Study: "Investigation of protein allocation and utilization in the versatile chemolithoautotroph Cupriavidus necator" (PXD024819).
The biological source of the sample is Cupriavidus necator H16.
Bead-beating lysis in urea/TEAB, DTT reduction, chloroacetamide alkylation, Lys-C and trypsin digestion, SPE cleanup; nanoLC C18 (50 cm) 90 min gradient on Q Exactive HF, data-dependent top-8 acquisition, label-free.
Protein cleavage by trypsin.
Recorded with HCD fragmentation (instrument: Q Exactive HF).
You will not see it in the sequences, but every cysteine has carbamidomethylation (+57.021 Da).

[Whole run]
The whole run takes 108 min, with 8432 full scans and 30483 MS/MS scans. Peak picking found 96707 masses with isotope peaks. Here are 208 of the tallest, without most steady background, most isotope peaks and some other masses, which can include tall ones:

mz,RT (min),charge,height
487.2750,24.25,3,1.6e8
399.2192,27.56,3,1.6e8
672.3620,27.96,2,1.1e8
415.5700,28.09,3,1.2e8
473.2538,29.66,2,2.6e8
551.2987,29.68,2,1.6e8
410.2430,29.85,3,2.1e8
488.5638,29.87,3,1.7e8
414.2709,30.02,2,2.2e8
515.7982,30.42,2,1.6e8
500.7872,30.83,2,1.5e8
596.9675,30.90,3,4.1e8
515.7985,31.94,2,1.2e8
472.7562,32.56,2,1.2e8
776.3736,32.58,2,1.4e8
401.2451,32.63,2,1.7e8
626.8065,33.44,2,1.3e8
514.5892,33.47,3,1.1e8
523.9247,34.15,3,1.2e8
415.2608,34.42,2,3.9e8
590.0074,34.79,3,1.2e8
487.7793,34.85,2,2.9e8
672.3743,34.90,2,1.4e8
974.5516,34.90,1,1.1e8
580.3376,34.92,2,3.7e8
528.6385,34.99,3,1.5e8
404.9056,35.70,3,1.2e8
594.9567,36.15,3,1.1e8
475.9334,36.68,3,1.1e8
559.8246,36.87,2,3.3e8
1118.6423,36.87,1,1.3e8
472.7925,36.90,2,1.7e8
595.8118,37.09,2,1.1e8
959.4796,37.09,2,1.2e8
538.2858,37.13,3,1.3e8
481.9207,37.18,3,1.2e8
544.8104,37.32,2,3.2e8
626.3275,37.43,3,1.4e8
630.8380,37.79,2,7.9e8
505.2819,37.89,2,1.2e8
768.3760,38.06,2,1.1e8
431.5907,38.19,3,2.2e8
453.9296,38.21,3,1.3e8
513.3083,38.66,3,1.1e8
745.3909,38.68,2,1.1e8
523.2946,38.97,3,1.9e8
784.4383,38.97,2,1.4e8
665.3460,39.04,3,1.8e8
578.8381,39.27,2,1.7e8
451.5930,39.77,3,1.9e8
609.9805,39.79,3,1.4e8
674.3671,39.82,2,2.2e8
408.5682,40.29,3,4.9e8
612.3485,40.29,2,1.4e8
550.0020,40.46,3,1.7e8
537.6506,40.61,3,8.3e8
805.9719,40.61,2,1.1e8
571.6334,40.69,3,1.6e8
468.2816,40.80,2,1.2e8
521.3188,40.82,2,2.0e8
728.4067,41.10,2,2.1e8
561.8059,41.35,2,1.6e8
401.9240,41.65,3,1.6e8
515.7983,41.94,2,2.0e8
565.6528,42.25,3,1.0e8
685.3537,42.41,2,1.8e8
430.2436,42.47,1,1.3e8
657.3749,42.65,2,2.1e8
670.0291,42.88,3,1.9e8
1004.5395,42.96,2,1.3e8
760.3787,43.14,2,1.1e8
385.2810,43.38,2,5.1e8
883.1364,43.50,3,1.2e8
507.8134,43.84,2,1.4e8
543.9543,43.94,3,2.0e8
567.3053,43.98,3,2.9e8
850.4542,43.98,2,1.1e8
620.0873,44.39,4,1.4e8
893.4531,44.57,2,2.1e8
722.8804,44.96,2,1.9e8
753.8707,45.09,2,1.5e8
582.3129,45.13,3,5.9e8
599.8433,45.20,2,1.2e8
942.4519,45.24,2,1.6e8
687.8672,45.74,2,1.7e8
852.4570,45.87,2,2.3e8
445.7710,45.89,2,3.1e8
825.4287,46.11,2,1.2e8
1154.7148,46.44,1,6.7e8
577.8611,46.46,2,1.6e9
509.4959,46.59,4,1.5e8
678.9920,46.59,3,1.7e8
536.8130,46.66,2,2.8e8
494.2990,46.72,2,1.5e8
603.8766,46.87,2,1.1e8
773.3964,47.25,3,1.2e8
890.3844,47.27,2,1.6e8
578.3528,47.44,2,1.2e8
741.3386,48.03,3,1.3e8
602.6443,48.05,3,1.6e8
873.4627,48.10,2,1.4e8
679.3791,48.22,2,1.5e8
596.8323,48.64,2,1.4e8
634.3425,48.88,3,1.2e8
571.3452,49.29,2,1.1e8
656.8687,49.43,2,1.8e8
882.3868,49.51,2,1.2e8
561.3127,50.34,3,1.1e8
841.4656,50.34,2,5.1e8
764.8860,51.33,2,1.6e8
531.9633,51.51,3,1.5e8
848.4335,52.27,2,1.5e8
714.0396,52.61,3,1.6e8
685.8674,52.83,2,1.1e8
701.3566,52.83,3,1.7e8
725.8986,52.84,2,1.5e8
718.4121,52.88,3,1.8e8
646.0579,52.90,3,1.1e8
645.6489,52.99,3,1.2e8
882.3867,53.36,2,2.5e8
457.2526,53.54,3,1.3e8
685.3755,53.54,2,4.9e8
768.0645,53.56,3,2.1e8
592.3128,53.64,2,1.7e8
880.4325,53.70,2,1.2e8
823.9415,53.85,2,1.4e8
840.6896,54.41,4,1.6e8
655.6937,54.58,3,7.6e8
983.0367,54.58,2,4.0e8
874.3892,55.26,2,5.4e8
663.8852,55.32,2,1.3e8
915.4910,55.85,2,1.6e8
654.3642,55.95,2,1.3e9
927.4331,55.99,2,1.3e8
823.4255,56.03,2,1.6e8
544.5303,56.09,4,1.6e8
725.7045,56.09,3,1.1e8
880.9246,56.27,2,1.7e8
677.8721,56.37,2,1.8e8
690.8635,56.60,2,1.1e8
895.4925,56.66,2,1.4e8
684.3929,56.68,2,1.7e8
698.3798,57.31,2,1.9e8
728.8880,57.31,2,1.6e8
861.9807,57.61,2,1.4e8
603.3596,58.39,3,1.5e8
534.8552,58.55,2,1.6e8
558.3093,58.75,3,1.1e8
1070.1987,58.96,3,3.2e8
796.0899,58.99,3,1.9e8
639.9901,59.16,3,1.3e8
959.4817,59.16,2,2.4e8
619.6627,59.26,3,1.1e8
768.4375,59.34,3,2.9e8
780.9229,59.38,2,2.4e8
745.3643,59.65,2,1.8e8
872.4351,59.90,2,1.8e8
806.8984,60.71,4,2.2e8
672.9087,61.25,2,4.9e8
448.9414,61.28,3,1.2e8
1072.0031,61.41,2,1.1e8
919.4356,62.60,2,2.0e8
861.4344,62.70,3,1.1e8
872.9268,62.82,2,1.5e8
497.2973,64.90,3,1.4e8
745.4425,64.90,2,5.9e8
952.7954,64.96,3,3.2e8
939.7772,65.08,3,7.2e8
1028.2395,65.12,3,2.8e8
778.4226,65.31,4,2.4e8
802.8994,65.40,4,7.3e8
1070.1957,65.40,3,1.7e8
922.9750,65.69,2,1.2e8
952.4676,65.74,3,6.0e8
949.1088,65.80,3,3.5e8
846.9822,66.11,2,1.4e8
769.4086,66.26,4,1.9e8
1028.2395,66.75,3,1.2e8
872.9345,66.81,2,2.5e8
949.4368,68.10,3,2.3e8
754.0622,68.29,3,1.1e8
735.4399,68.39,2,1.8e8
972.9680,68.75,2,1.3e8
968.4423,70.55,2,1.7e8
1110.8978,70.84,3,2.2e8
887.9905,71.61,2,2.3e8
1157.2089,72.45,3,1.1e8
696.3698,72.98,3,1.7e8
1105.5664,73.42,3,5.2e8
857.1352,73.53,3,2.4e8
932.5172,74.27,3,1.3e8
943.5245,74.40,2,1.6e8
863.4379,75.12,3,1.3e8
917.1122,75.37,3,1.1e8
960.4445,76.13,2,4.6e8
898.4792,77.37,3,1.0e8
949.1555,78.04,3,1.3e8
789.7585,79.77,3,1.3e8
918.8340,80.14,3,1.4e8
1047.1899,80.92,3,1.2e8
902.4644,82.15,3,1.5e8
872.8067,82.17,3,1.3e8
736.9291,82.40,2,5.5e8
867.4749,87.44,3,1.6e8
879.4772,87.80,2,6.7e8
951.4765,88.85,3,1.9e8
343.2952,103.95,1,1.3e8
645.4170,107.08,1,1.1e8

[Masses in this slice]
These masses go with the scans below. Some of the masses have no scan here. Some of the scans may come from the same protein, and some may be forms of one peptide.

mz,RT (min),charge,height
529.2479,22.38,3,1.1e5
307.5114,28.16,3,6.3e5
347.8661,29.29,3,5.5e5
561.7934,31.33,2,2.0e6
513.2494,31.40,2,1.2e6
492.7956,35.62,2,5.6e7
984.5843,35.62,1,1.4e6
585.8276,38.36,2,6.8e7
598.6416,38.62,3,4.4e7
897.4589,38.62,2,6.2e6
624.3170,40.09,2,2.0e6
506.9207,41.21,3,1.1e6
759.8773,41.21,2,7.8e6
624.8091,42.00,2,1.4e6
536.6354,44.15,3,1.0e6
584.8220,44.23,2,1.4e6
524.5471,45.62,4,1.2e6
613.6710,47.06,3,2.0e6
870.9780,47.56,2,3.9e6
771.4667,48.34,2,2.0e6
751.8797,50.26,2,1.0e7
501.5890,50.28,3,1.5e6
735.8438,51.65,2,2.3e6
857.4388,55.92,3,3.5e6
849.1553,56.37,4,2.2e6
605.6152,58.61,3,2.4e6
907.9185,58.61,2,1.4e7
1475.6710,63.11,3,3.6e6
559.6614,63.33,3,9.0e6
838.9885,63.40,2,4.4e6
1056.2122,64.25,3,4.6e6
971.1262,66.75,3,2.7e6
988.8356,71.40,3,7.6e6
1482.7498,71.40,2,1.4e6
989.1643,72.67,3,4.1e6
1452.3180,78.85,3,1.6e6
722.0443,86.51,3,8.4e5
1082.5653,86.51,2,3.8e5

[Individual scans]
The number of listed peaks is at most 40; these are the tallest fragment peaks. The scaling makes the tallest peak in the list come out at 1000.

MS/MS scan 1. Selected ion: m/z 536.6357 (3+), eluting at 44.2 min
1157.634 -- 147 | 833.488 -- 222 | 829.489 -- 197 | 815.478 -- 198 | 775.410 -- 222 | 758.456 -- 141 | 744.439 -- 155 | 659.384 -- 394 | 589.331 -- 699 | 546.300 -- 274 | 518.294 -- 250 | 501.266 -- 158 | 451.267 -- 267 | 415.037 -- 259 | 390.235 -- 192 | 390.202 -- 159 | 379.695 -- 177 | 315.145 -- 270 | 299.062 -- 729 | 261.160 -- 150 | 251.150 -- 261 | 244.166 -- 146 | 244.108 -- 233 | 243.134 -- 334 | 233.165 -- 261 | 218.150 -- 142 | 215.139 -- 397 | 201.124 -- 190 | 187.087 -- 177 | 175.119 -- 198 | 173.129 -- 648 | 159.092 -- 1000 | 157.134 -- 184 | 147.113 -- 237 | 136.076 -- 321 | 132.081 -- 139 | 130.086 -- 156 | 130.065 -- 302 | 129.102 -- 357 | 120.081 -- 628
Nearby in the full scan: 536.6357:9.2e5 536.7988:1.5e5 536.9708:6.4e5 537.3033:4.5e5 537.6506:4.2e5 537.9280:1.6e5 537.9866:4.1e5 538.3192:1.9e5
Best candidate: SILHPLTAWAQATAK
Confidence: 99%
Competing matches: -
Peak labels: 129.102 y1-H2O | 130.086 y1-NH3 | 147.113 y1 | 159.092 imm. W | 173.129 a2 | 201.124 b2 | 215.139 internal LT | 218.150 y2 | 251.150 internal LH | 379.695 y7-NH3(2+) | 390.235 y4 | 451.267 b4 | 501.266 y5-NH3 | 518.294 y5 | 589.331 y6 | 744.439 b7-H2O | 775.410 y7 | 815.478 b8-H2O | 833.488 b8 | 1157.634 y11

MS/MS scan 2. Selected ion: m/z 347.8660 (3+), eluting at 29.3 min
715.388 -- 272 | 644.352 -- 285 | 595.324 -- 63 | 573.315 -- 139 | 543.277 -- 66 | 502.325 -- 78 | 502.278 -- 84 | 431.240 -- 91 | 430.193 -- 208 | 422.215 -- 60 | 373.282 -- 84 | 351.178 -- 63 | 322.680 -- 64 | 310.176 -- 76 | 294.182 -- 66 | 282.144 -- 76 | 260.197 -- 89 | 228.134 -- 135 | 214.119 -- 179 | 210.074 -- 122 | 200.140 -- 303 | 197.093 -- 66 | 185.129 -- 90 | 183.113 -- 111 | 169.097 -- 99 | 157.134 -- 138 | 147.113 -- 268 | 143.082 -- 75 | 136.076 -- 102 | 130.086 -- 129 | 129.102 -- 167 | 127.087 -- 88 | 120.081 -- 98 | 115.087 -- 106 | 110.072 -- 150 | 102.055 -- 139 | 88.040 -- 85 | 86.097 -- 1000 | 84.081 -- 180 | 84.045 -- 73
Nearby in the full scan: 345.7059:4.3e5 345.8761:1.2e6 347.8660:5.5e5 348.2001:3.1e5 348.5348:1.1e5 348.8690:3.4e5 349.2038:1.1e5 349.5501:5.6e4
Best candidate: VNLAAAAHFK
Confidence: 99%
Competing matches: -
Peak labels: 84.081 imm. K-NH3 | 86.097 imm. L/I | 110.072 imm. H | 115.087 internal AA-CO | 120.081 imm. F | 129.102 y1-H2O | 130.086 y1-NH3 | 143.082 internal AA | 147.113 y1 | 157.134 internal LA-CO | 185.129 internal LA | 197.093 b2-NH3 | 200.140 internal NL-CO | 214.119 b2 | 228.134 internal NL | 294.182 y2 | 310.176 b3-NH3 | 322.680 y6(2+) | 351.178 internal AAAH | 431.240 y3 | 502.278 y4 | 573.315 y5 | 644.352 y6 | 715.388 y7

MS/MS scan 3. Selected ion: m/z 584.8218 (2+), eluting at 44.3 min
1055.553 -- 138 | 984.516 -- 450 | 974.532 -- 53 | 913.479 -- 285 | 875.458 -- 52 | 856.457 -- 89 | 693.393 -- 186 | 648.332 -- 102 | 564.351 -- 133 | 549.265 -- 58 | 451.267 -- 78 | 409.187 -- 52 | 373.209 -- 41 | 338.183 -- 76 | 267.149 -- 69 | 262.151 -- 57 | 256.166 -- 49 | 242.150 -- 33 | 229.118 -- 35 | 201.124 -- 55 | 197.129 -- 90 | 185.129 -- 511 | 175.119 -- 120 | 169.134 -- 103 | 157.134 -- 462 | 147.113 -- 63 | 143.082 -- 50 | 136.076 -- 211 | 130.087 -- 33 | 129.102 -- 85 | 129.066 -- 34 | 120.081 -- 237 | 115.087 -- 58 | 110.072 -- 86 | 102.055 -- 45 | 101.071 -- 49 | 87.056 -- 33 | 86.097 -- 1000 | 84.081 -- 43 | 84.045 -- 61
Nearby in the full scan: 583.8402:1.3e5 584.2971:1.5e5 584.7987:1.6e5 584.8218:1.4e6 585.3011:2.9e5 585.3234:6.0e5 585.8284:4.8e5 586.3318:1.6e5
Best candidate: LAAGYELLYR
Confidence: 99%
Competing matches: -
Peak labels: 84.045 imm. E-H2O | 86.097 imm. L/I | 101.071 internal AG-CO | 102.055 imm. E | 115.087 internal AA-CO | 129.066 internal AG | 136.076 imm. Y | 143.082 internal AA | 157.134 a2 | 175.119 y1 | 185.129 b2 | 256.166 b3 | 338.183 y2 | 451.267 y3 | 564.351 y4 | 693.393 y5 | 856.457 y6 | 913.479 y7 | 984.516 y8 | 1055.553 y9

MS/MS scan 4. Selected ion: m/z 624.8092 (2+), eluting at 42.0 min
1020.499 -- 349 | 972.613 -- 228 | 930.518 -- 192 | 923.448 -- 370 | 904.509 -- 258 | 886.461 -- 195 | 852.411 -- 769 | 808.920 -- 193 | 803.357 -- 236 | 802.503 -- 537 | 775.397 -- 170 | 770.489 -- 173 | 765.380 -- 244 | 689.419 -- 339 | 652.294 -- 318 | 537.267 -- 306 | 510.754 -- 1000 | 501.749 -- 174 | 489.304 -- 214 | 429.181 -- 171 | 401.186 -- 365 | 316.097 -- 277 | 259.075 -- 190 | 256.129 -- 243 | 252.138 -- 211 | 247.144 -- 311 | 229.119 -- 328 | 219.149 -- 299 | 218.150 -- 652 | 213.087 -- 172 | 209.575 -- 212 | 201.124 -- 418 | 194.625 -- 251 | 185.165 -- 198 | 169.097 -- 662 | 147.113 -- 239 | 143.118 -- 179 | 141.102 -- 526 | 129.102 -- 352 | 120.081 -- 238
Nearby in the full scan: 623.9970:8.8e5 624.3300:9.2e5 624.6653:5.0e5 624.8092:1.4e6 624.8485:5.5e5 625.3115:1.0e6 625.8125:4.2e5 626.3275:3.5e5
Best candidate: IDPASIDFGN[+0.9840]AK
Confidence: 98%
Competing matches: -
Peak labels: 120.081 imm. F | 129.102 y1-H2O | 141.102 internal PA-CO | 147.113 y1 | 169.097 internal PA | 201.124 a2 | 213.087 internal DP | 218.150 y2 | 229.119 b2 | 256.129 internal PAS | 501.749 y10-H2O(2+) | 510.754 y10(2+) | 537.267 y5 | 652.294 y6 | 765.380 y7 | 852.411 y8 | 923.448 y9 | 1020.499 y10

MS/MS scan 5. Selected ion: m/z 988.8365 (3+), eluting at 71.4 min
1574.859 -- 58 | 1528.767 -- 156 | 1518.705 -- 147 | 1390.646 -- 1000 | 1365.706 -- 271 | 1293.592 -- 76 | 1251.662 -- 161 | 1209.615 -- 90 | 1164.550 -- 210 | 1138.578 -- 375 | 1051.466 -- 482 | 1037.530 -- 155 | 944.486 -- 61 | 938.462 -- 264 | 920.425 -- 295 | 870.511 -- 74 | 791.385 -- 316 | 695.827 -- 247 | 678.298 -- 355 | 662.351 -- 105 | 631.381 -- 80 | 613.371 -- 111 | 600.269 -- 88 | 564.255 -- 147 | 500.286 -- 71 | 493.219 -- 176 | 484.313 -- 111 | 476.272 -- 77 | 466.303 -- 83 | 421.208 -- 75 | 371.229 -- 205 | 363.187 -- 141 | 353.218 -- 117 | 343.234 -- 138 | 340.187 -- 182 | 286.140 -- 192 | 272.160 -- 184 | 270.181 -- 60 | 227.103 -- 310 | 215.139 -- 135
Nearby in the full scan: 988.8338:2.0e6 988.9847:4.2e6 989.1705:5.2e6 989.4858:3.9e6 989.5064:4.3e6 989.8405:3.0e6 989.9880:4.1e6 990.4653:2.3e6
Best candidate: TLGVIFPAALTFNTGAPEIMEINAGTCR
Confidence: 99%
Competing matches: -
Peak labels: 215.139 b2 | 227.103 internal PE | 270.181 internal LGV | 272.160 b3 | 340.187 internal PEI | 343.234 a4 | 353.218 b4-H2O | 371.229 b4 | 466.303 b5-H2O | 484.313 b5 | 493.219 y4 | 564.255 y5 | 600.269 internal PEIME | 613.371 b6-H2O | 631.381 b6 | 678.298 y6 | 695.827 y12(2+) | 791.385 y7 | 870.511 b9 | 920.425 y8 | 1051.466 y9 | 1164.550 y10 | 1293.592 y11 | 1390.646 y12 | 1518.705 y14 | 1574.859 b16

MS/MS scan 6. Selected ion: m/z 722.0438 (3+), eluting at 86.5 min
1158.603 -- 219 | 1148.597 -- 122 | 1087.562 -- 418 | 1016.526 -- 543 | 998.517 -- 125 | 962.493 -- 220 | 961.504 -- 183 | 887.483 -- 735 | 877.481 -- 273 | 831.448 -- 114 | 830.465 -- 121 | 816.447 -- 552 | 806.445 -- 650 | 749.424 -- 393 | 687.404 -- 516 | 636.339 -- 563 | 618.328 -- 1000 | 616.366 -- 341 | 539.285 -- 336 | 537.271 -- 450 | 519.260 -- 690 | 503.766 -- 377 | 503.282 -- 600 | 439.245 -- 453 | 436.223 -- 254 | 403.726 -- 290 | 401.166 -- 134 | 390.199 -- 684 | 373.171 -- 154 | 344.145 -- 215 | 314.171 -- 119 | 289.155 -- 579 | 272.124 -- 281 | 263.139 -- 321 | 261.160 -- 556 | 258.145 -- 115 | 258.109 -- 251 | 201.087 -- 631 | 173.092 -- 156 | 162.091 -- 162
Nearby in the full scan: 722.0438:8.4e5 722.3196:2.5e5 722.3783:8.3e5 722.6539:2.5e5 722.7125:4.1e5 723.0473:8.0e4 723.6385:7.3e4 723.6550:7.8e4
Best candidate: [+26.0157]-VYFTVLGAEAAEAEAILNEK
Confidence: 85%
Competing matches: -
Peak labels: 173.092 internal AE-CO | 201.087 internal AE | 258.109 internal GAE | 258.145 y2-H2O | 261.160 a2 | 272.124 internal AEA | 289.155 b2 | 314.171 internal EAI | 373.171 y3-NH3 | 390.199 y3 | 401.166 internal EAAE | 436.223 b3 | 503.282 y4 | 519.260 b4-H2O | 537.271 b4 | 616.366 y5 | 618.328 b5-H2O | 636.339 b5 | 687.404 y6 | 749.424 b6 | 806.445 b7 | 816.447 y7 | 877.481 b8 | 887.483 y8 | 998.517 y9-H2O | 1016.526 y9 | 1087.562 y10 | 1148.597 b11 | 1158.603 y11

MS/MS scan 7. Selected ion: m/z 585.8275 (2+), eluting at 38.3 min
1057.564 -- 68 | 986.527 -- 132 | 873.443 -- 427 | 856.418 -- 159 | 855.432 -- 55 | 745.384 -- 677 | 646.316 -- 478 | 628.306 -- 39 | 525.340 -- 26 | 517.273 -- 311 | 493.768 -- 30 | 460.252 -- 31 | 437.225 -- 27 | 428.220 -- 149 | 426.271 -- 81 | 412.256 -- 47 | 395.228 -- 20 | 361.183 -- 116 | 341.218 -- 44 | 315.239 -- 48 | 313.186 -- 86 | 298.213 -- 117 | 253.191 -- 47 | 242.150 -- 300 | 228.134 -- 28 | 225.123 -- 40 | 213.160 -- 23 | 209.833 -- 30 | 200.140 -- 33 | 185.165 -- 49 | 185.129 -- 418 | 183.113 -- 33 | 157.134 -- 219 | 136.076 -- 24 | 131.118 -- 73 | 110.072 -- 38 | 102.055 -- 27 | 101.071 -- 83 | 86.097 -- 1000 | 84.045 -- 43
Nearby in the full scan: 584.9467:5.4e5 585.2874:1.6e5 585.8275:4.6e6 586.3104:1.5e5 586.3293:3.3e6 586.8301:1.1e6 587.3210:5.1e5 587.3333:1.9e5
Best candidate: LAIQVEGVRAD
Confidence: 99%
Competing matches: -
Peak labels: 84.045 imm. E-H2O | 86.097 imm. L/I | 101.071 imm. Q | 102.055 imm. E | 157.134 a2 | 185.129 b2 | 200.140 internal QV-CO | 228.134 internal QV | 242.150 internal IQ | 298.213 b3 | 313.186 internal AIQ | 341.218 internal IQV | 361.183 y3 | 412.256 internal AIQV | 426.271 b4 | 428.220 y8-H2O(2+) | 437.225 y8(2+) | 460.252 y4 | 493.768 y9(2+) | 517.273 y5 | 525.340 b5 | 628.306 y6-H2O | 646.316 y6 | 745.384 y7 | 855.432 y8-H2O | 856.418 y8-NH3 | 873.443 y8 | 986.527 y9 | 1057.564 y10

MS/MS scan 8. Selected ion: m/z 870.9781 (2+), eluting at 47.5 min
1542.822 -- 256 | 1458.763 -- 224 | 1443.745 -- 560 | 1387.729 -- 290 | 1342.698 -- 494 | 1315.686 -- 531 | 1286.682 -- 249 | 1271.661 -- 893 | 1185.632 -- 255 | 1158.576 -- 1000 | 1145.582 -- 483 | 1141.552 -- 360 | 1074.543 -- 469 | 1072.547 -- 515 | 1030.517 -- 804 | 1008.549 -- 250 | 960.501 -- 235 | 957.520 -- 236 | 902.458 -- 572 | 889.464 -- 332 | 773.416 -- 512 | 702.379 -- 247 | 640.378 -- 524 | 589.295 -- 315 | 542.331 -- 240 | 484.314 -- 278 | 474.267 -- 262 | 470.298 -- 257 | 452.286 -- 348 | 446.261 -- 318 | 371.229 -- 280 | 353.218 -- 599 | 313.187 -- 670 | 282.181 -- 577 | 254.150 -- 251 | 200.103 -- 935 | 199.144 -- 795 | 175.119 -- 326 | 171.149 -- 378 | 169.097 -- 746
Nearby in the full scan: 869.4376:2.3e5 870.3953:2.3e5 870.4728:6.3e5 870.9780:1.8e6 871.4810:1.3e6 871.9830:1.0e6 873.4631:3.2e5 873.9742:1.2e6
Best candidate: VVVTALQQEALDEAVR
Confidence: 99%
Competing matches: -
Peak labels: 171.149 a2 | 175.119 y1 | 199.144 b2 | 313.187 internal ALQ | 371.229 internal VVTA | 452.286 b5-H2O | 470.298 b5 | 474.267 y4 | 589.295 y5 | 702.379 y6 | 773.416 y7 | 902.458 y8 | 1030.517 y9 | 1141.552 y10-NH3 | 1158.576 y10 | 1271.661 y11 | 1342.698 y12 | 1443.745 y13 | 1542.822 y14

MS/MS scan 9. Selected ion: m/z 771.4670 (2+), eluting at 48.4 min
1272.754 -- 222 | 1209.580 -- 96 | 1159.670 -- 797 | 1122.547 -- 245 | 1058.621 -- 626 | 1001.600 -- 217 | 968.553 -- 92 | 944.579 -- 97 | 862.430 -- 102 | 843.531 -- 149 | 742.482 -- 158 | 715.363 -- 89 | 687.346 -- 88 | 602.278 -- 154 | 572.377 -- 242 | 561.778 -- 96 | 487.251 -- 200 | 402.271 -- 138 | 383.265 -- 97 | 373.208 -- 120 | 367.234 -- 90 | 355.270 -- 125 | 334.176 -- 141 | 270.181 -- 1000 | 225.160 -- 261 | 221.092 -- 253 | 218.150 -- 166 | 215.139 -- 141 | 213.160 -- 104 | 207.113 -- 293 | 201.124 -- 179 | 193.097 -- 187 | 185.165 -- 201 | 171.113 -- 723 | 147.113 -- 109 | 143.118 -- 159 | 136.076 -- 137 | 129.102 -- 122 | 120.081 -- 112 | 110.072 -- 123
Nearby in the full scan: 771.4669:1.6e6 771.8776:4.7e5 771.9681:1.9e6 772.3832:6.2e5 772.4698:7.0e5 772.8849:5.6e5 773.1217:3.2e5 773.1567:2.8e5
Best candidate: VAVITGGTTGIGLAIAK
Confidence: 99%
Competing matches: -
Peak labels: 129.102 y1-H2O | 143.118 a2 | 147.113 y1 | 171.113 b2 | 185.165 internal VI-CO | 201.124 y2-NH3 | 213.160 internal VI | 215.139 internal IT | 218.150 y2 | 270.181 b3 | 355.270 a4 | 373.208 internal TTGI | 383.265 b4 | 402.271 y4 | 572.377 y6 | 742.482 y8 | 843.531 y9 | 944.579 y10 | 1001.600 y11 | 1058.621 y12 | 1159.670 y13 | 1272.754 y14

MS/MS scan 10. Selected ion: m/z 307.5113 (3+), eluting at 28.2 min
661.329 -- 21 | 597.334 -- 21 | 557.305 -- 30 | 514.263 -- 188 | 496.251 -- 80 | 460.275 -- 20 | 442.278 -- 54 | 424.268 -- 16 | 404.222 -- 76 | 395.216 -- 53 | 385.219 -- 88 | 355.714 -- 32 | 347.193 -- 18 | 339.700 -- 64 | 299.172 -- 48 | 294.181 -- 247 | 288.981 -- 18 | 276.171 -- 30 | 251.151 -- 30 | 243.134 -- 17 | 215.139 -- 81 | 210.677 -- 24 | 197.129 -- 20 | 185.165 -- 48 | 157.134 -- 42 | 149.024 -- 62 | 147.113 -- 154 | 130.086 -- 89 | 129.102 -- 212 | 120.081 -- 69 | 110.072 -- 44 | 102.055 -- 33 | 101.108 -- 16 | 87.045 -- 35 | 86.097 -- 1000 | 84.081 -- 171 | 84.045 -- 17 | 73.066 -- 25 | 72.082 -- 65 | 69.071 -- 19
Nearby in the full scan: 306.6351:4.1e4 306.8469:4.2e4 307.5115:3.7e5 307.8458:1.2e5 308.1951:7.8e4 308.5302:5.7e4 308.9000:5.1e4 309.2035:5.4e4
Best candidate: LEIRDFK
Confidence: 80%
Competing matches: -
Peak labels: 84.045 imm. E-H2O | 84.081 imm. K-NH3 | 86.097 imm. L/I | 101.108 imm. K | 102.055 imm. E | 120.081 imm. F | 129.102 y1-H2O | 130.086 y1-NH3 | 147.113 y1 | 215.139 a2 | 243.134 b2 | 276.171 y2-H2O | 294.181 y2 | 339.700 y5(2+) | 385.219 internal IRD | 395.216 y6-H2O(2+) | 404.222 y6(2+) | 514.263 internal EIRD

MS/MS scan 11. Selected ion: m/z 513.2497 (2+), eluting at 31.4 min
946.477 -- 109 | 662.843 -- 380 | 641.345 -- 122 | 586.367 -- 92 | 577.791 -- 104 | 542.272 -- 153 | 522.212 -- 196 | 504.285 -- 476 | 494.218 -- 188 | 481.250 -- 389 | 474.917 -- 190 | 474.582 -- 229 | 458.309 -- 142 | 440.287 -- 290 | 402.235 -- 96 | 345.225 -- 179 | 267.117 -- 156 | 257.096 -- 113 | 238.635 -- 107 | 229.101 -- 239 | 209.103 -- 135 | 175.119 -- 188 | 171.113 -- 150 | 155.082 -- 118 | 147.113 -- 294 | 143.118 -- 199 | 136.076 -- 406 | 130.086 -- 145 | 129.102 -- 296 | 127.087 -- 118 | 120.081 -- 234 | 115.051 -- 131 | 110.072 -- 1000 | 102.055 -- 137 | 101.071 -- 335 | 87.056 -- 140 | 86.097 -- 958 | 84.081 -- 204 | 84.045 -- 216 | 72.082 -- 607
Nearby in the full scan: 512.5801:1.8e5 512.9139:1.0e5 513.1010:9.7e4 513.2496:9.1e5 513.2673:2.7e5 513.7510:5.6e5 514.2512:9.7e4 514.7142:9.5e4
Best candidate: CIQ[-17.0265]HPM[+15.9949]LK
Confidence: 35%
Competing matches: -
Peak labels: 84.081 imm. K-NH3 | 86.097 imm. L/I | 110.072 imm. H | 129.102 y1-H2O | 130.086 y1-NH3 | 147.113 y1 | 440.287 y4-CH4SO | 481.250 prec-CH4SO(2+) | 494.218 a4 | 504.285 y4 | 522.212 b4 | 641.345 y5

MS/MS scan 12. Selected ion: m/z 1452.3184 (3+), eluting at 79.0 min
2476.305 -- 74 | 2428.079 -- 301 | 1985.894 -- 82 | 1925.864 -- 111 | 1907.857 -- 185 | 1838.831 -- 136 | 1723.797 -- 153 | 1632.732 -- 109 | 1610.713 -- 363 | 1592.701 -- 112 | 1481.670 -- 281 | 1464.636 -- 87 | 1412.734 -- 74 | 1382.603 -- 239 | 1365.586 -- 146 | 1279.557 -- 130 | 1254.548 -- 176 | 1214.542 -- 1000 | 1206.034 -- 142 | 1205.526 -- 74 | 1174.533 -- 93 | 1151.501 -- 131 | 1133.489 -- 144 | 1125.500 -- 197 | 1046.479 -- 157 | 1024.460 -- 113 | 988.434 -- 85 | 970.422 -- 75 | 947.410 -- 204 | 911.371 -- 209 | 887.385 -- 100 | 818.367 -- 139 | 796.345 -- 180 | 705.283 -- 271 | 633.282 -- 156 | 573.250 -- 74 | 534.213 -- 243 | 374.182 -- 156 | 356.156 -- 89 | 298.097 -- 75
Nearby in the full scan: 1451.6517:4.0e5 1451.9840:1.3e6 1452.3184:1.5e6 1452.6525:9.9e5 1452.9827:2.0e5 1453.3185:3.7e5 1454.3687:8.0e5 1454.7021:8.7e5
Best candidate: LAGSEDWQTYGAGQQFSVPGNSSFDIEVQETLDYVCHFA picked at isotope +2
Confidence: 99%
Competing matches: -
Peak labels: 298.097 internal CH | 356.156 internal PGNS | 374.182 y3 | 534.213 y4 | 573.250 b6 | 633.282 y5 | 796.345 y6 | 887.385 b8 | 911.371 y7 | 970.422 b9-H2O | 988.434 b9 | 1024.460 y8 | 1125.500 y9 | 1133.489 b10-H2O | 1151.501 b10 | 1205.526 y21-H2O(2+) | 1206.034 y21-NH3(2+) | 1214.542 y21(2+) | 1254.548 y10 | 1279.557 b12 | 1365.586 y11-NH3 | 1382.603 y11 | 1464.636 b14 | 1481.670 y12 | 1592.701 b15 | 1610.713 y13 | 1723.797 y14 | 1838.831 y15 | 1907.857 b18-H2O | 1925.864 b18 | 1985.894 y16 | 2428.079 y21

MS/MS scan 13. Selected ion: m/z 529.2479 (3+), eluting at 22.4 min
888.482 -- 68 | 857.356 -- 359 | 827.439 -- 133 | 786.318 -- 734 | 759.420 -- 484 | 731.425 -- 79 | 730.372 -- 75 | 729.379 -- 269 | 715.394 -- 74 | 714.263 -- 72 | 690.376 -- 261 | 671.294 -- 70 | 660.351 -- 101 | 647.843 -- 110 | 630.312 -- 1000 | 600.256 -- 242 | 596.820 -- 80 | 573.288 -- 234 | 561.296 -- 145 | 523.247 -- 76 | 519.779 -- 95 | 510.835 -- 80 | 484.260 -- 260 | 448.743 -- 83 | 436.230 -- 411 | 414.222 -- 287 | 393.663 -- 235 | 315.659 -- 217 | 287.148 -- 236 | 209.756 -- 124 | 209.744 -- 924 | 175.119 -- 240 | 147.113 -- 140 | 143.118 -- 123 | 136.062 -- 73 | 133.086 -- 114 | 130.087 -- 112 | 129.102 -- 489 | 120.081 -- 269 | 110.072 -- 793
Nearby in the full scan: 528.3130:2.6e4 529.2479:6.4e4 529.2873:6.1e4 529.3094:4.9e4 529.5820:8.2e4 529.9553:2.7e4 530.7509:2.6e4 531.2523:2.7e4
Best candidate: [+26.0157]-REACGADAVGHFNR
Confidence: 65%
Competing matches: -
Peak labels: 110.072 imm. H | 120.081 imm. F | 175.119 y1 | 287.148 y4(2+) | 315.659 y5(2+) | 393.663 b7(2+) | 436.230 y3 | 523.247 prec-H2O(3+) | 573.288 y4 | 600.256 b5 | 630.312 y5 | 671.294 b6 | 729.379 y6 | 786.318 b7 | 857.356 b8

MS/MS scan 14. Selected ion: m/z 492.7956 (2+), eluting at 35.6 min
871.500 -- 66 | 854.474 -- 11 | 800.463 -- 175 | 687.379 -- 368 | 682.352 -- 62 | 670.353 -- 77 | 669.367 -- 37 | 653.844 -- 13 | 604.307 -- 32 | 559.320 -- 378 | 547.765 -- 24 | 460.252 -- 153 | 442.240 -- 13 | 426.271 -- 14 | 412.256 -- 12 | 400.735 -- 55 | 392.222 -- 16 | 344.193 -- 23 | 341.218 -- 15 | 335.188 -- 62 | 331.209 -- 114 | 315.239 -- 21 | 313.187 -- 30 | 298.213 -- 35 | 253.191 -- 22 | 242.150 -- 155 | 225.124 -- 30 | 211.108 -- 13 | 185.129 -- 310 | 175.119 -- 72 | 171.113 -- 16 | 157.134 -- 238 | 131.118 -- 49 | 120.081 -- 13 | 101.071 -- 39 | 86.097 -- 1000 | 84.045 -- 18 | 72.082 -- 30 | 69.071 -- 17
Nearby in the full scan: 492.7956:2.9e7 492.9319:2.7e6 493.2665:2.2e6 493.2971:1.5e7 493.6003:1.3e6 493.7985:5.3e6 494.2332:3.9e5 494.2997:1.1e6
Relative to scan 7, this peptide measures about 186.06 Da lighter. Recurring here: that scan's b2, b3 and b4. Moved by the same mass: scan 7's y3 to 175.119 (y1 here), y5 to 331.209 (y3 here), y6 to 460.252 (y4 here), y7 to 559.320 (y5 here), y8 to 687.379 (y6 here).
Best candidate: LAIQVEGVR
Confidence: 99%
Competing matches: -
Peak labels: 72.082 imm. V | 84.045 imm. E-H2O | 86.097 imm. L/I | 101.071 imm. Q | 157.134 a2 | 175.119 y1 | 185.129 b2 | 242.150 internal IQ | 298.213 b3 | 313.187 internal AIQ | 331.209 y3 | 335.188 y6-H2O(2+) | 341.218 internal IQV | 344.193 y6(2+) | 392.222 y7-NH3(2+) | 400.735 y7(2+) | 412.256 internal AIQV | 426.271 b4 | 442.240 y4-H2O | 460.252 y4 | 559.320 y5 | 669.367 y6-H2O | 670.353 y6-NH3 | 687.379 y6 | 800.463 y7 | 854.474 y8-NH3 | 871.500 y8

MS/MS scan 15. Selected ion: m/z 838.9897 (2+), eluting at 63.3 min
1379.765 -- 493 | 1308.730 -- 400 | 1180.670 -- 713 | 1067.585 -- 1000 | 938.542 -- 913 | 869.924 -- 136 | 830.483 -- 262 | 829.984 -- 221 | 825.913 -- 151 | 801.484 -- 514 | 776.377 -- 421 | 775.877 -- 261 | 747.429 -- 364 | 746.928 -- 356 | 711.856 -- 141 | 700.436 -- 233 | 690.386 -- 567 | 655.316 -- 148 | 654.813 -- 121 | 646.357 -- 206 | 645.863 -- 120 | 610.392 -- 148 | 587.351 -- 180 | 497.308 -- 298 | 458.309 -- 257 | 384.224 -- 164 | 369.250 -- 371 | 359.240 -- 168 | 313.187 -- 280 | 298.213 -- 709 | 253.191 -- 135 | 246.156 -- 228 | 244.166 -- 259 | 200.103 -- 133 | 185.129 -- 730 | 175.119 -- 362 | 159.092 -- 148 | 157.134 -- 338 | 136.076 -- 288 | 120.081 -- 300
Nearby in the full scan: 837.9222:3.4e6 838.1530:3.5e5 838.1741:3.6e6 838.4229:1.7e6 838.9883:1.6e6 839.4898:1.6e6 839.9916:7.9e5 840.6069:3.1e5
Best candidate: ALIAQLEHTIEVLAR
Confidence: 99%
Competing matches: -
Peak labels: 157.134 a2 | 175.119 y1 | 185.129 b2 | 200.103 internal AQ | 246.156 y2 | 298.213 b3 | 313.187 internal IAQ | 359.240 y3 | 369.250 b4 | 458.309 y4 | 497.308 b5 | 587.351 y5 | 610.392 b6 | 645.863 y11-H2O(2+) | 646.357 y11-NH3(2+) | 690.386 y12(2+) | 700.436 y6 | 746.928 y13(2+) | 747.429 y13(2+) isotope | 801.484 y7 | 829.984 prec-H2O(2+) | 830.483 prec-NH3(2+) | 938.542 y8 | 1067.585 y9 | 1180.670 y10 | 1308.730 y11 | 1379.765 y12

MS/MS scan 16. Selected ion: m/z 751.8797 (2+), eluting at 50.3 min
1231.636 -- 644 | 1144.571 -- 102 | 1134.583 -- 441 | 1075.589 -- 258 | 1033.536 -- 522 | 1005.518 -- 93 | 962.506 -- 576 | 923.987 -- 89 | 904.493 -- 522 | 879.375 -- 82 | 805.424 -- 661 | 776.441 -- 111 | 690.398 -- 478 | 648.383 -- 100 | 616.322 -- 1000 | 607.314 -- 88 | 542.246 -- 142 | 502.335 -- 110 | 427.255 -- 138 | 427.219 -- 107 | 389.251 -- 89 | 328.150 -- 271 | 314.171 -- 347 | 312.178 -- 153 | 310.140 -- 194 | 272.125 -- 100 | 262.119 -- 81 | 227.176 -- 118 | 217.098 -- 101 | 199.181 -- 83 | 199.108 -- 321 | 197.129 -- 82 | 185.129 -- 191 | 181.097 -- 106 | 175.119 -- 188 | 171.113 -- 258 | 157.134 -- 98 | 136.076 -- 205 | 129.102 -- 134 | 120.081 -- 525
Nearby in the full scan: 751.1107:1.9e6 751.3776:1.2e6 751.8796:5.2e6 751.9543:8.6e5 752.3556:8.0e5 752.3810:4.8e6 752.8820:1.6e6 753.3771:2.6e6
Best candidate: GDVPTEVDGMLTLR
Confidence: 99%
Competing matches: -
Peak labels: 171.113 internal PT-CO | 175.119 y1 | 181.097 internal PT-H2O | 197.129 internal VP | 199.108 internal PT | 272.125 b3 | 310.140 internal PTE-H2O | 328.150 internal PTE | 389.251 y3 | 427.219 internal VPTE | 502.335 y4 | 542.246 internal PTEVD | 607.314 y11-H2O(2+) | 616.322 y11(2+) | 690.398 y6 | 805.424 y7 | 904.493 y8 | 1033.536 y9 | 1134.583 y10 | 1231.636 y11

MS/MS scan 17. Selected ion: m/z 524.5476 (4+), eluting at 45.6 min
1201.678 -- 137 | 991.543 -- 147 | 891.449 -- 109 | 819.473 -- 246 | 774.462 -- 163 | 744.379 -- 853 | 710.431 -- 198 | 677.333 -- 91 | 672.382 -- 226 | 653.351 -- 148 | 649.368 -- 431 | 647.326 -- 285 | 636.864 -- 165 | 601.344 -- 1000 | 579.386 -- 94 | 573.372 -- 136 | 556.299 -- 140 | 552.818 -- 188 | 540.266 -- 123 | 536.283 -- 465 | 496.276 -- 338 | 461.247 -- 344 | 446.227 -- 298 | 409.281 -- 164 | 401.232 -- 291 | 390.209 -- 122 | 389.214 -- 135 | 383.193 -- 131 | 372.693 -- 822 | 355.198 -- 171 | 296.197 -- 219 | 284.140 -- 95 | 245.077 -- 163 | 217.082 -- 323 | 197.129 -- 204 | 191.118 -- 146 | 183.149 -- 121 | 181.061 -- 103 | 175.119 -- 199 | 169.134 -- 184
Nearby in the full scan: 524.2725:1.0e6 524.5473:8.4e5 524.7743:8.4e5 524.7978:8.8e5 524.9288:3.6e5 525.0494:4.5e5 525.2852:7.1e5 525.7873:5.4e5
Best candidate: DEPVVLVAAPLSGHHATLLR
Confidence: 99%
Competing matches: -
Peak labels: 169.134 internal PV-CO | 175.119 y1 | 197.129 internal PV | 217.082 a2 | 245.077 b2 | 296.197 internal PVV | 355.198 internal PLSG | 401.232 y11(3+) | 409.281 internal PVVL | 496.276 y9(2+) | 540.266 b5 | 552.818 y10(2+) | 573.372 y5 | 579.386 internal PVVLVA | 601.344 y11(2+) | 636.864 y12(2+) | 653.351 b6 | 672.382 y13(2+) | 710.431 y6 | 819.473 y16-NH3(2+) | 991.543 b10 | 1201.678 y11

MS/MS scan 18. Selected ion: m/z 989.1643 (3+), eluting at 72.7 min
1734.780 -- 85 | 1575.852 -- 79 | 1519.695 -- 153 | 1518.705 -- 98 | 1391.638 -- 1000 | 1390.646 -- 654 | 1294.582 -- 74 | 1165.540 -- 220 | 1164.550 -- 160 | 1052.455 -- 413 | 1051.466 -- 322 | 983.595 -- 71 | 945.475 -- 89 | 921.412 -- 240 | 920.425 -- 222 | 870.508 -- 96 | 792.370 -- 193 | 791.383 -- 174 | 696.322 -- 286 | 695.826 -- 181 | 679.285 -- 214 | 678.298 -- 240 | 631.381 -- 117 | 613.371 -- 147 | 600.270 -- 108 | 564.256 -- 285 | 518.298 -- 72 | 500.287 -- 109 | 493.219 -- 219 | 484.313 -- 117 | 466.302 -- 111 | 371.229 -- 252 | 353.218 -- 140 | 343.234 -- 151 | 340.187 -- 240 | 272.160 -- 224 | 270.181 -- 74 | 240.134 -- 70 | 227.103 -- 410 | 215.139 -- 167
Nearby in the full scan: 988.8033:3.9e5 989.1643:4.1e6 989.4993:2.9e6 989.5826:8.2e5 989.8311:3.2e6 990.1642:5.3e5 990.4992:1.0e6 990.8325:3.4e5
Against scan 5, this peptide measures about 0.98 Da heavier. Recurring here: scan 5's b2, b3, b4, b5, b6, b9, y4 and y5. Moved by the same mass: scan 5's y6 to 679.285, y7 to 792.370, y8 to 921.412, y9 to 1052.455, y10 to 1165.540.
Best candidate: TLGVIFPAALTFNTGAPEIMEIN[+0.9840]AGTCR
Confidence: 90%
Competing matches: TLGVIFPAALTFN[+0.9840]TGAPEIMEINAGTCR, 5%
Positional isomers that this scan does not fully resolve.
Peak labels for the leading candidate: 215.139 b2 | 227.103 internal PE | 240.134 internal PAA | 270.181 internal LGV | 272.160 b3 | 340.187 internal PEI | 343.234 a4 | 353.218 b4-H2O | 371.229 b4 | 466.302 b5-H2O | 484.313 b5 | 493.219 y4 | 564.256 y5 | 600.270 internal PEIME | 613.371 b6-H2O | 631.381 b6 | 679.285 y6 | 696.322 y12(2+) | 792.370 y7 | 870.508 b9 | 921.412 y8 | 983.595 b10 | 1052.455 y9 | 1165.540 y10 | 1294.582 y11 | 1391.638 y12 | 1519.695 y14 | 1734.780 y16

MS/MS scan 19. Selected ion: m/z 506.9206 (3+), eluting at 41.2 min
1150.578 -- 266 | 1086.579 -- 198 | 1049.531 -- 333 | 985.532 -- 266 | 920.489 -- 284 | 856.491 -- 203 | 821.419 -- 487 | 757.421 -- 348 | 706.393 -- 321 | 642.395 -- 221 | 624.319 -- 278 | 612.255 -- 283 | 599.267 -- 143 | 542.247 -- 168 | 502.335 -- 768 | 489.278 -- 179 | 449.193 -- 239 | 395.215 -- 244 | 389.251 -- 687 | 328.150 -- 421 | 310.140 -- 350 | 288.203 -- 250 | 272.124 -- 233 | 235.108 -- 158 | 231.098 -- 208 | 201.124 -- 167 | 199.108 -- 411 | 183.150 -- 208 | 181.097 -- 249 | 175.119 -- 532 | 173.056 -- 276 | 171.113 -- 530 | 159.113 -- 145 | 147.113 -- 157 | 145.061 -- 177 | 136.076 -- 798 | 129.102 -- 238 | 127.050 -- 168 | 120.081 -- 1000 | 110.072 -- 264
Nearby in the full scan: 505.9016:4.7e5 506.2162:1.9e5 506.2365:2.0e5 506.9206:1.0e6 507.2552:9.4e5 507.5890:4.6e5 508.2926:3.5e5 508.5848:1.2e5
Compared with scan 16, the neutral mass is about 16.00 Da heavier. Recurring here: scan 16's b3, y1, y3 and y4. Moved by the same mass: that scan's y6 to 706.393, y7 to 821.419, y8 to 920.489, y9 to 1049.531, y10 to 1150.578.
Best candidate: GDVPTEVDGM[+15.9949]LTLR
Confidence: 99%
Competing matches: -
Peak labels: 145.061 a2 | 173.056 b2 | 175.119 y1 | 272.124 b3 | 288.203 y2 | 310.140 internal PTE-H2O | 328.150 internal PTE | 389.251 y3 | 502.335 y4 | 542.247 internal PTEVD | 599.267 b6 | 624.319 y11(2+) | 642.395 y6-CH4SO | 706.393 y6 | 757.421 y7-CH4SO | 821.419 y7 | 856.491 y8-CH4SO | 920.489 y8 | 985.532 y9-CH4SO | 1049.531 y9 | 1086.579 y10-CH4SO | 1150.578 y10

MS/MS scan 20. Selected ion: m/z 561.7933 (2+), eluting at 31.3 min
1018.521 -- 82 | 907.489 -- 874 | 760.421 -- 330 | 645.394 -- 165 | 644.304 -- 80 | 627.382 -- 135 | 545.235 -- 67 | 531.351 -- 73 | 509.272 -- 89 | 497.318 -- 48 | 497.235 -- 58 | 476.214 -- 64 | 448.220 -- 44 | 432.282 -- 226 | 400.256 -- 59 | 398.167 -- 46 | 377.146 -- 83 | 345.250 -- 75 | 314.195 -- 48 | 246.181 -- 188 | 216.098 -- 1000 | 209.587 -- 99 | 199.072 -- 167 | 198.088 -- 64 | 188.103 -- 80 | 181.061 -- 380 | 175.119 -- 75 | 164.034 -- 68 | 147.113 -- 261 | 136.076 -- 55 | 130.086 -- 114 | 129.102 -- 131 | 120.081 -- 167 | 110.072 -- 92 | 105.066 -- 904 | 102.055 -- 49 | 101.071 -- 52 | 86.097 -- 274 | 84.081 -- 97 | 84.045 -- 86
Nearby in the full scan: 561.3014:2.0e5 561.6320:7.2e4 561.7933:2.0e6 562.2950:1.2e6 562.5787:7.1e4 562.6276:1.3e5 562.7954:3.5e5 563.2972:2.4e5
Best candidate: SQFDNVSVVK
Confidence: 99%
Competing matches: -
Peak labels: 84.045 imm. Q-NH3 | 84.081 imm. K-NH3 | 101.071 imm. Q | 120.081 imm. F | 129.102 y1-H2O | 130.086 y1-NH3 | 147.113 y1 | 188.103 a2 | 198.088 b2-H2O | 199.072 b2-NH3 | 216.098 b2 | 246.181 y2 | 314.195 y6-H2O(2+) | 345.250 y3 | 377.146 internal FDN | 432.282 y4 | 476.214 internal FDNV | 509.272 y9-H2O(2+) | 531.351 y5 | 627.382 y6-H2O | 645.394 y6 | 760.421 y7 | 907.489 y8 | 1018.521 y9-NH3

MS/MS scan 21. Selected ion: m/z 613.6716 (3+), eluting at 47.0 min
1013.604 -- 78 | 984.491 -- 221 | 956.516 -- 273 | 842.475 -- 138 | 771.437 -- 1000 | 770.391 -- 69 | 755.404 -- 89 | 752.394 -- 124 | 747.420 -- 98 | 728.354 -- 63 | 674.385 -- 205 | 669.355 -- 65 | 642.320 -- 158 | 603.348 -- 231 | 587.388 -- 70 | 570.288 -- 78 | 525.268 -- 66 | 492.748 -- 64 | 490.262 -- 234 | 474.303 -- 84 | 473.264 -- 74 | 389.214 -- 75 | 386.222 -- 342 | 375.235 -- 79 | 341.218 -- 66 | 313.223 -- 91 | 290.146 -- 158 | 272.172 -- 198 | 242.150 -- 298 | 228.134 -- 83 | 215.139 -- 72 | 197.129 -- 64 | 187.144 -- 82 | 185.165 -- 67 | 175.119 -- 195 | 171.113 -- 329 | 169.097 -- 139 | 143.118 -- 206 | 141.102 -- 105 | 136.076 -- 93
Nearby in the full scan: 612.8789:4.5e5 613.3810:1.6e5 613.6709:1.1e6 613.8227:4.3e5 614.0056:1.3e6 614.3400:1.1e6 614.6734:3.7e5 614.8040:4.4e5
Best candidate: no peptide assigned

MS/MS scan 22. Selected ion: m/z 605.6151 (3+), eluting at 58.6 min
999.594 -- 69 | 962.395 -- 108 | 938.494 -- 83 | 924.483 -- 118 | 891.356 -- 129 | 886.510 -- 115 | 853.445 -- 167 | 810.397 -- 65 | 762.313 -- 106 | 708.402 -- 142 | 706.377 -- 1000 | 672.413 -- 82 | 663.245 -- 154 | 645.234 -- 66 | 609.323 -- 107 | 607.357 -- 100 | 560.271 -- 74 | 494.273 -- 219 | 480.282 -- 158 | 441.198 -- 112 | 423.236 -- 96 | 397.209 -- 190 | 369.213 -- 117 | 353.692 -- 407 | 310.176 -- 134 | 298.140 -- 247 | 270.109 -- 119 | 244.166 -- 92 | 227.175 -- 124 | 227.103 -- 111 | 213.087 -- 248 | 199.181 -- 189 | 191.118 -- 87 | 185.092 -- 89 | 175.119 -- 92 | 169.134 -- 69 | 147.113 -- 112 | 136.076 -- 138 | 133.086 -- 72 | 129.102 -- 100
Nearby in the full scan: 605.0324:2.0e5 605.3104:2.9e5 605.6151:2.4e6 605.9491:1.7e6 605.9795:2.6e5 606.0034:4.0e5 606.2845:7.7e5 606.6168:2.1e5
Best candidate: GPDMFDVEAFPEAVYK
Confidence: 99%
Competing matches: -
Peak labels: 129.102 y1-H2O | 136.076 imm. Y | 147.113 y1 | 185.092 internal PD-CO | 213.087 internal PD | 227.103 internal PE | 270.109 b3 | 298.140 internal PEA | 310.176 y2 | 353.692 y6(2+) | 397.209 internal PEAV | 480.282 y4 | 560.271 internal PEAVY | 609.323 y5 | 645.234 b6-H2O | 663.245 b6 | 706.377 y6 | 762.313 b7 | 853.445 y7 | 891.356 b8 | 924.483 y8 | 962.395 b9

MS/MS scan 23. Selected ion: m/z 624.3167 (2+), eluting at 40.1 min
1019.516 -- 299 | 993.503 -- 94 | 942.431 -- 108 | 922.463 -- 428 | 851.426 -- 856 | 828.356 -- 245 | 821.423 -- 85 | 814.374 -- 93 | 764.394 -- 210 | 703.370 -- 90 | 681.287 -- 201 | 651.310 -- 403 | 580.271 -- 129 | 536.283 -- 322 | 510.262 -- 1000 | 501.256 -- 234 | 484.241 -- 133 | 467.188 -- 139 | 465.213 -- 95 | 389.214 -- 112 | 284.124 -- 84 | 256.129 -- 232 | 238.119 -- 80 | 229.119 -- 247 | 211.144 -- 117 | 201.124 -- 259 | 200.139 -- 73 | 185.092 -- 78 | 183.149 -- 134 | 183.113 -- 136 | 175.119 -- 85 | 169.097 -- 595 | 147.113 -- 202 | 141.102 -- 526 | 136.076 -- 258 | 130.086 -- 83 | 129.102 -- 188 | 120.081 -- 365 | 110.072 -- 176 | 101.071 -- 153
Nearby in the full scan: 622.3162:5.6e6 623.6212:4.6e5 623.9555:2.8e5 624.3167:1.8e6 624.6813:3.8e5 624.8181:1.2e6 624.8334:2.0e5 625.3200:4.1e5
Against scan 4, this peptide measures about 0.99 Da lighter. The peaks in common include scan 4's b2 and y1. Shifted by that mass: scan 4's y5 to 536.283, y6 to 651.310, y7 to 764.394, y8 to 851.426, y9 to 922.463.
Best candidate: IDPASIDFGNAK
Confidence: 99%
Competing matches: -
Peak labels: 120.081 imm. F | 129.102 y1-H2O | 130.086 y1-NH3 | 141.102 internal PA-CO | 147.113 y1 | 169.097 internal PA | 200.139 y2-H2O | 201.124 a2 | 229.119 b2 | 238.119 internal PAS-H2O | 256.129 internal PAS | 284.124 internal DPA | 389.214 y4 | 484.241 b5 | 501.256 y10-H2O(2+) | 510.262 y10(2+) | 536.283 y5 | 651.310 y6 | 764.394 y7 | 851.426 y8 | 922.463 y9 | 1019.516 y10

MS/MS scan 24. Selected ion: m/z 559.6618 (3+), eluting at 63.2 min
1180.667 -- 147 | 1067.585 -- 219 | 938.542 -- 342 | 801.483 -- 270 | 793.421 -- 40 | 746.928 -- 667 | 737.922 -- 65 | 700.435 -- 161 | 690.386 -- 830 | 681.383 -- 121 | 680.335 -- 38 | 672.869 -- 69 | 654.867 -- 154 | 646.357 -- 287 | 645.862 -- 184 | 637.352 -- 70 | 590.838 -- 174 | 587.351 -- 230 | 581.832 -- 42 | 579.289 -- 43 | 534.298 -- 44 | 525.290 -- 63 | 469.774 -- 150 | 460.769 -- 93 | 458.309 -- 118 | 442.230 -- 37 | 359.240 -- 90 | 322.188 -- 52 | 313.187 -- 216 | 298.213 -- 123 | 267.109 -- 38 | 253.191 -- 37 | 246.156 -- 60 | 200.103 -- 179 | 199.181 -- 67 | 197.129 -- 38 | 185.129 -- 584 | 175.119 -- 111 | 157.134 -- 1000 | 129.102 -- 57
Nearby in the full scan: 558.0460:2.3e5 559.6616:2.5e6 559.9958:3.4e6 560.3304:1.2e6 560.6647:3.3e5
The same neutral mass as scan 15, in a different charge state and at about the same time. Shared peaks include that scan's y5, y6, y7, y8, y9, y10, y12(2+) and y13(2+).
Best candidate: ALIAQLEHTIEVLAR
Confidence: 99%
Competing matches: -
Peak labels: 157.134 a2 | 175.119 y1 | 185.129 b2 | 200.103 internal AQ | 246.156 y2 | 267.109 internal EH | 298.213 b3 | 313.187 internal IAQ | 359.240 y3 | 442.230 internal AQLE | 458.309 y4 | 460.769 y8-H2O(2+) | 469.774 y8(2+) | 525.290 y9-H2O(2+) | 534.298 y9(2+) | 581.832 y10-H2O(2+) | 587.351 y5 | 590.838 y10(2+) | 645.862 y11-H2O(2+) | 646.357 y11-NH3(2+) | 654.867 y11(2+) | 681.383 y12-H2O(2+) | 690.386 y12(2+) | 700.435 y6 | 737.922 y13-H2O(2+) | 746.928 y13(2+) | 801.483 y7 | 938.542 y8 | 1067.585 y9 | 1180.667 y10

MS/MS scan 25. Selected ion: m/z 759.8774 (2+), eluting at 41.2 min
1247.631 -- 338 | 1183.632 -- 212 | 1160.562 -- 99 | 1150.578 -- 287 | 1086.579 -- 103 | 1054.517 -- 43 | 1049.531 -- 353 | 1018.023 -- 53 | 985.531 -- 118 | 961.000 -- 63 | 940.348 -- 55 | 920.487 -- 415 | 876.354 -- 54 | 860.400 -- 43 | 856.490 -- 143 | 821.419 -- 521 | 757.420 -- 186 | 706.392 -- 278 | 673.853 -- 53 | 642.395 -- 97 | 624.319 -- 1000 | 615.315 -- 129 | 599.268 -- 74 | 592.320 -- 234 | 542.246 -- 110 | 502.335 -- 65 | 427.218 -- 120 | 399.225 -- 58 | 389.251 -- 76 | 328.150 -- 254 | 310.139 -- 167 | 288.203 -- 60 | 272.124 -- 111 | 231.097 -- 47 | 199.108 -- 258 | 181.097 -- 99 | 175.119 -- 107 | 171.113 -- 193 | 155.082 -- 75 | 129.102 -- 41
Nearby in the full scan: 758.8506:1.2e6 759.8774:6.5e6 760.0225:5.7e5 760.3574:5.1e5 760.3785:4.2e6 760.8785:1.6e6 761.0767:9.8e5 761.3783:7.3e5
Same neutral mass as scan 19, in a different charge state and at about the same time. The peaks in common include scan 19's y3, y4, y6, y7, y8, y9, y10 and y11(2+).
Best candidate: GDVPTEVDGM[+15.9949]LTLR
Confidence: 99%
Competing matches: -
Peak labels: 171.113 internal PT-CO | 175.119 y1 | 181.097 internal PT-H2O | 199.108 internal PT | 231.097 internal TE | 272.124 b3 | 288.203 y2 | 310.139 internal PTE-H2O | 328.150 internal PTE | 389.251 y3 | 427.218 internal VPTE | 502.335 y4 | 542.246 internal PTEVD | 592.320 y11-CH4SO(2+) | 599.268 b6 | 615.315 y11-H2O(2+) | 624.319 y11(2+) | 642.395 y6-CH4SO | 673.853 y12(2+) | 706.392 y6 | 757.420 y7-CH4SO | 821.419 y7 | 856.490 y8-CH4SO | 920.487 y8 | 985.531 y9-CH4SO | 1049.531 y9 | 1086.579 y10-CH4SO | 1150.578 y10 | 1183.632 y11-CH4SO | 1247.631 y11

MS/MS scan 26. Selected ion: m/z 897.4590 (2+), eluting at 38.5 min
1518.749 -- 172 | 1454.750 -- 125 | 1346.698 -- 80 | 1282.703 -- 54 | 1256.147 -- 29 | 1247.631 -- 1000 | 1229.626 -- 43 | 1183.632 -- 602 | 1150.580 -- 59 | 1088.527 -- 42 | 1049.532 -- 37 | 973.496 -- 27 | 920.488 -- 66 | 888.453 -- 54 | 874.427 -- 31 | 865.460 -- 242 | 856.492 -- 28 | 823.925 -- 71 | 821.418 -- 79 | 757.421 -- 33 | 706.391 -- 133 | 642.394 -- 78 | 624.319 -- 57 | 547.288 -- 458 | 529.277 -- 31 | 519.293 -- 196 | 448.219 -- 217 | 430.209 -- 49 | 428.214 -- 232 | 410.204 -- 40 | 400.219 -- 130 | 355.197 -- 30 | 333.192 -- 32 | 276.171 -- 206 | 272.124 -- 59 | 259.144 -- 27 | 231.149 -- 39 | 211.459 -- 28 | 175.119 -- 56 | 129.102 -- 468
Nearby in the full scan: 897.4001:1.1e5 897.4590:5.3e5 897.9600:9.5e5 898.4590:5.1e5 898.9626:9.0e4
Compared with scan 25, the neutral mass is about 275.16 Da heavier. Shared peaks include scan 25's y1, y6, y7, y8, y9, y10, y11 and y11(2+). Shifted by that mass: that scan's b3 to 547.288 (b5 here), b6 to 874.427 (b8 here).
Best candidate: FKGDVPTEVDGM[+15.9949]LTLR
Confidence: 99%
Competing matches: -
Peak labels: 175.119 y1 | 259.144 b2-NH3 | 272.124 internal GDV | 276.171 b2 | 333.192 b3 | 400.219 internal KGDV | 430.209 b4-H2O | 448.219 b4 | 519.293 a5 | 529.277 b5-H2O | 547.288 b5 | 624.319 y11(2+) | 642.394 y6-CH4SO | 706.391 y6 | 757.421 y7-CH4SO | 821.418 y7 | 823.925 y15(2+) | 856.492 y8-CH4SO | 865.460 prec-CH4SO(2+) | 874.427 b8 | 888.453 prec-H2O(2+) | 920.488 y8 | 973.496 b9 | 1049.532 y9 | 1088.527 b10 | 1150.580 y10 | 1183.632 y11-CH4SO | 1229.626 y11-H2O | 1247.631 y11 | 1282.703 y12-CH4SO | 1346.698 y12 | 1454.750 y14-CH4SO | 1518.749 y14

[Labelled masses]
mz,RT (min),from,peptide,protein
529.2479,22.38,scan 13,[+26.0157]-REACGADAVGHFNR (uncertain),"Polyisoprenoid-binding protein (Q0K725), if the peptide is right"
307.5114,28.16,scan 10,LEIRDFK (uncertain),"Polyisoprenoid-binding protein (Q0K725), if the peptide is right"
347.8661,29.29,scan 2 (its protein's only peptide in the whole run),VNLAAAAHFK,Aldehyde dehydrogenase (Q0KBJ3) (rests on one peptide)
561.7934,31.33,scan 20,SQFDNVSVVK,ppnP
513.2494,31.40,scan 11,CIQ[-17.0265]HPM[+15.9949]LK (only a guess),"Polyisoprenoid-binding protein (Q0K725), if the peptide is right"
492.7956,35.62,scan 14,LAIQVEGVR,Polyisoprenoid-binding protein (Q0K725)
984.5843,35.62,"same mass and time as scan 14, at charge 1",LAIQVEGVR,Polyisoprenoid-binding protein (Q0K725)
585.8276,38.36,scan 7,LAIQVEGVRAD,Polyisoprenoid-binding protein (Q0K725)
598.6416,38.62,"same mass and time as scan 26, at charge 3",FKGDVPTEVDGM[+15.9949]LTLR,Polyisoprenoid-binding protein (Q0K725)
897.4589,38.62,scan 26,FKGDVPTEVDGM[+15.9949]LTLR,Polyisoprenoid-binding protein (Q0K725)
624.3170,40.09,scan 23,IDPASIDFGNAK,Polyisoprenoid-binding protein (Q0K725)
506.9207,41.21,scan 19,GDVPTEVDGM[+15.9949]LTLR,Polyisoprenoid-binding protein (Q0K725)
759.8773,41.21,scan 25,GDVPTEVDGM[+15.9949]LTLR,Polyisoprenoid-binding protein (Q0K725)
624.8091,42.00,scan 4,IDPASIDFGN[+0.9840]AK,Polyisoprenoid-binding protein (Q0K725)
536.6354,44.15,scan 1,SILHPLTAWAQATAK,phaZ1
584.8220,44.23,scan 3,LAAGYELLYR,phaZ1
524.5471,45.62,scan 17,DEPVVLVAAPLSGHHATLLR,phaZ1
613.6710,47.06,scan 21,unassigned,-
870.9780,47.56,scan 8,VVVTALQQEALDEAVR,SDR family oxidoreductase (Q0K0G0)
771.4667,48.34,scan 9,VAVITGGTTGIGLAIAK,SDR family oxidoreductase (Q0K0G0)
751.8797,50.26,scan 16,GDVPTEVDGMLTLR,Polyisoprenoid-binding protein (Q0K725)
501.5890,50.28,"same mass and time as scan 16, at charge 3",GDVPTEVDGMLTLR,Polyisoprenoid-binding protein (Q0K725)
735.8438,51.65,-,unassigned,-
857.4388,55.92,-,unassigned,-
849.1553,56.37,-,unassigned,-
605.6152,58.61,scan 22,GPDMFDVEAFPEAVYK,Polyisoprenoid-binding protein (Q0K725)
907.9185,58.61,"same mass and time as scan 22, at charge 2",GPDMFDVEAFPEAVYK,Polyisoprenoid-binding protein (Q0K725)
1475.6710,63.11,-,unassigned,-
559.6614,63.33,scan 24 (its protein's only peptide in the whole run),ALIAQLEHTIEVLAR,DUF883 domain-containing protein (Q0KFB2) (rests on one peptide)
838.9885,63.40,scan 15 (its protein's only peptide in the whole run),ALIAQLEHTIEVLAR,DUF883 domain-containing protein (Q0KFB2) (rests on one peptide)
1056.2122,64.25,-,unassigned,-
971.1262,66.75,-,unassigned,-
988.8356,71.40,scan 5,TLGVIFPAALTFNTGAPEIMEINAGTCR,ppnP
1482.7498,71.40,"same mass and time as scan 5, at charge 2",TLGVIFPAALTFNTGAPEIMEINAGTCR,ppnP
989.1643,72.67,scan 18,TLGVIFPAALTFNTGAPEIMEIN[+0.9840]AGTCR (site uncertain),ppnP
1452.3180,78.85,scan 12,LAGSEDWQTYGAGQQFSVPGNSSFDIEVQETLDYVCHFA picked at isotope +2,ppnP
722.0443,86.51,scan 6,[+26.0157]-VYFTVLGAEAAEAEAILNEK,rbfA
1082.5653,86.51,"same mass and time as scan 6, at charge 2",[+26.0157]-VYFTVLGAEAAEAEAILNEK,rbfA

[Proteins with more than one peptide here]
- Scans 1, 3 and 17: 3 peptides of Intracellular poly(3-hydroxybutyrate) depolymerase (phaZ1, Q0KCI0). These scans cover residues 11-25, 43-52 and 107-126 of its 419 residues.
- Scans 4, 7, 14, 16, 19, 22, 23, 25 and 26: 6 peptides of Polyisoprenoid-binding protein (H16_A3121, Q0K725). These scans cover residues 77-88, 95-110, 116-131 and 186-196 of its 196 residues. Scans 10, 11 and 13 may belong here too.
- Scans 5, 12, 18 and 20: 3 peptides of Pyrimidine/purine nucleoside phosphorylase (ppnP, Q0K784). These scans cover residues 4-13, 37-64 and 67-105 of its 105 residues.
- Scans 8 and 9: 2 peptides of SDR family oxidoreductase (H16_B1732, Q0K0G0). These scans cover residues 9-25 and 34-49 of its 253 residues.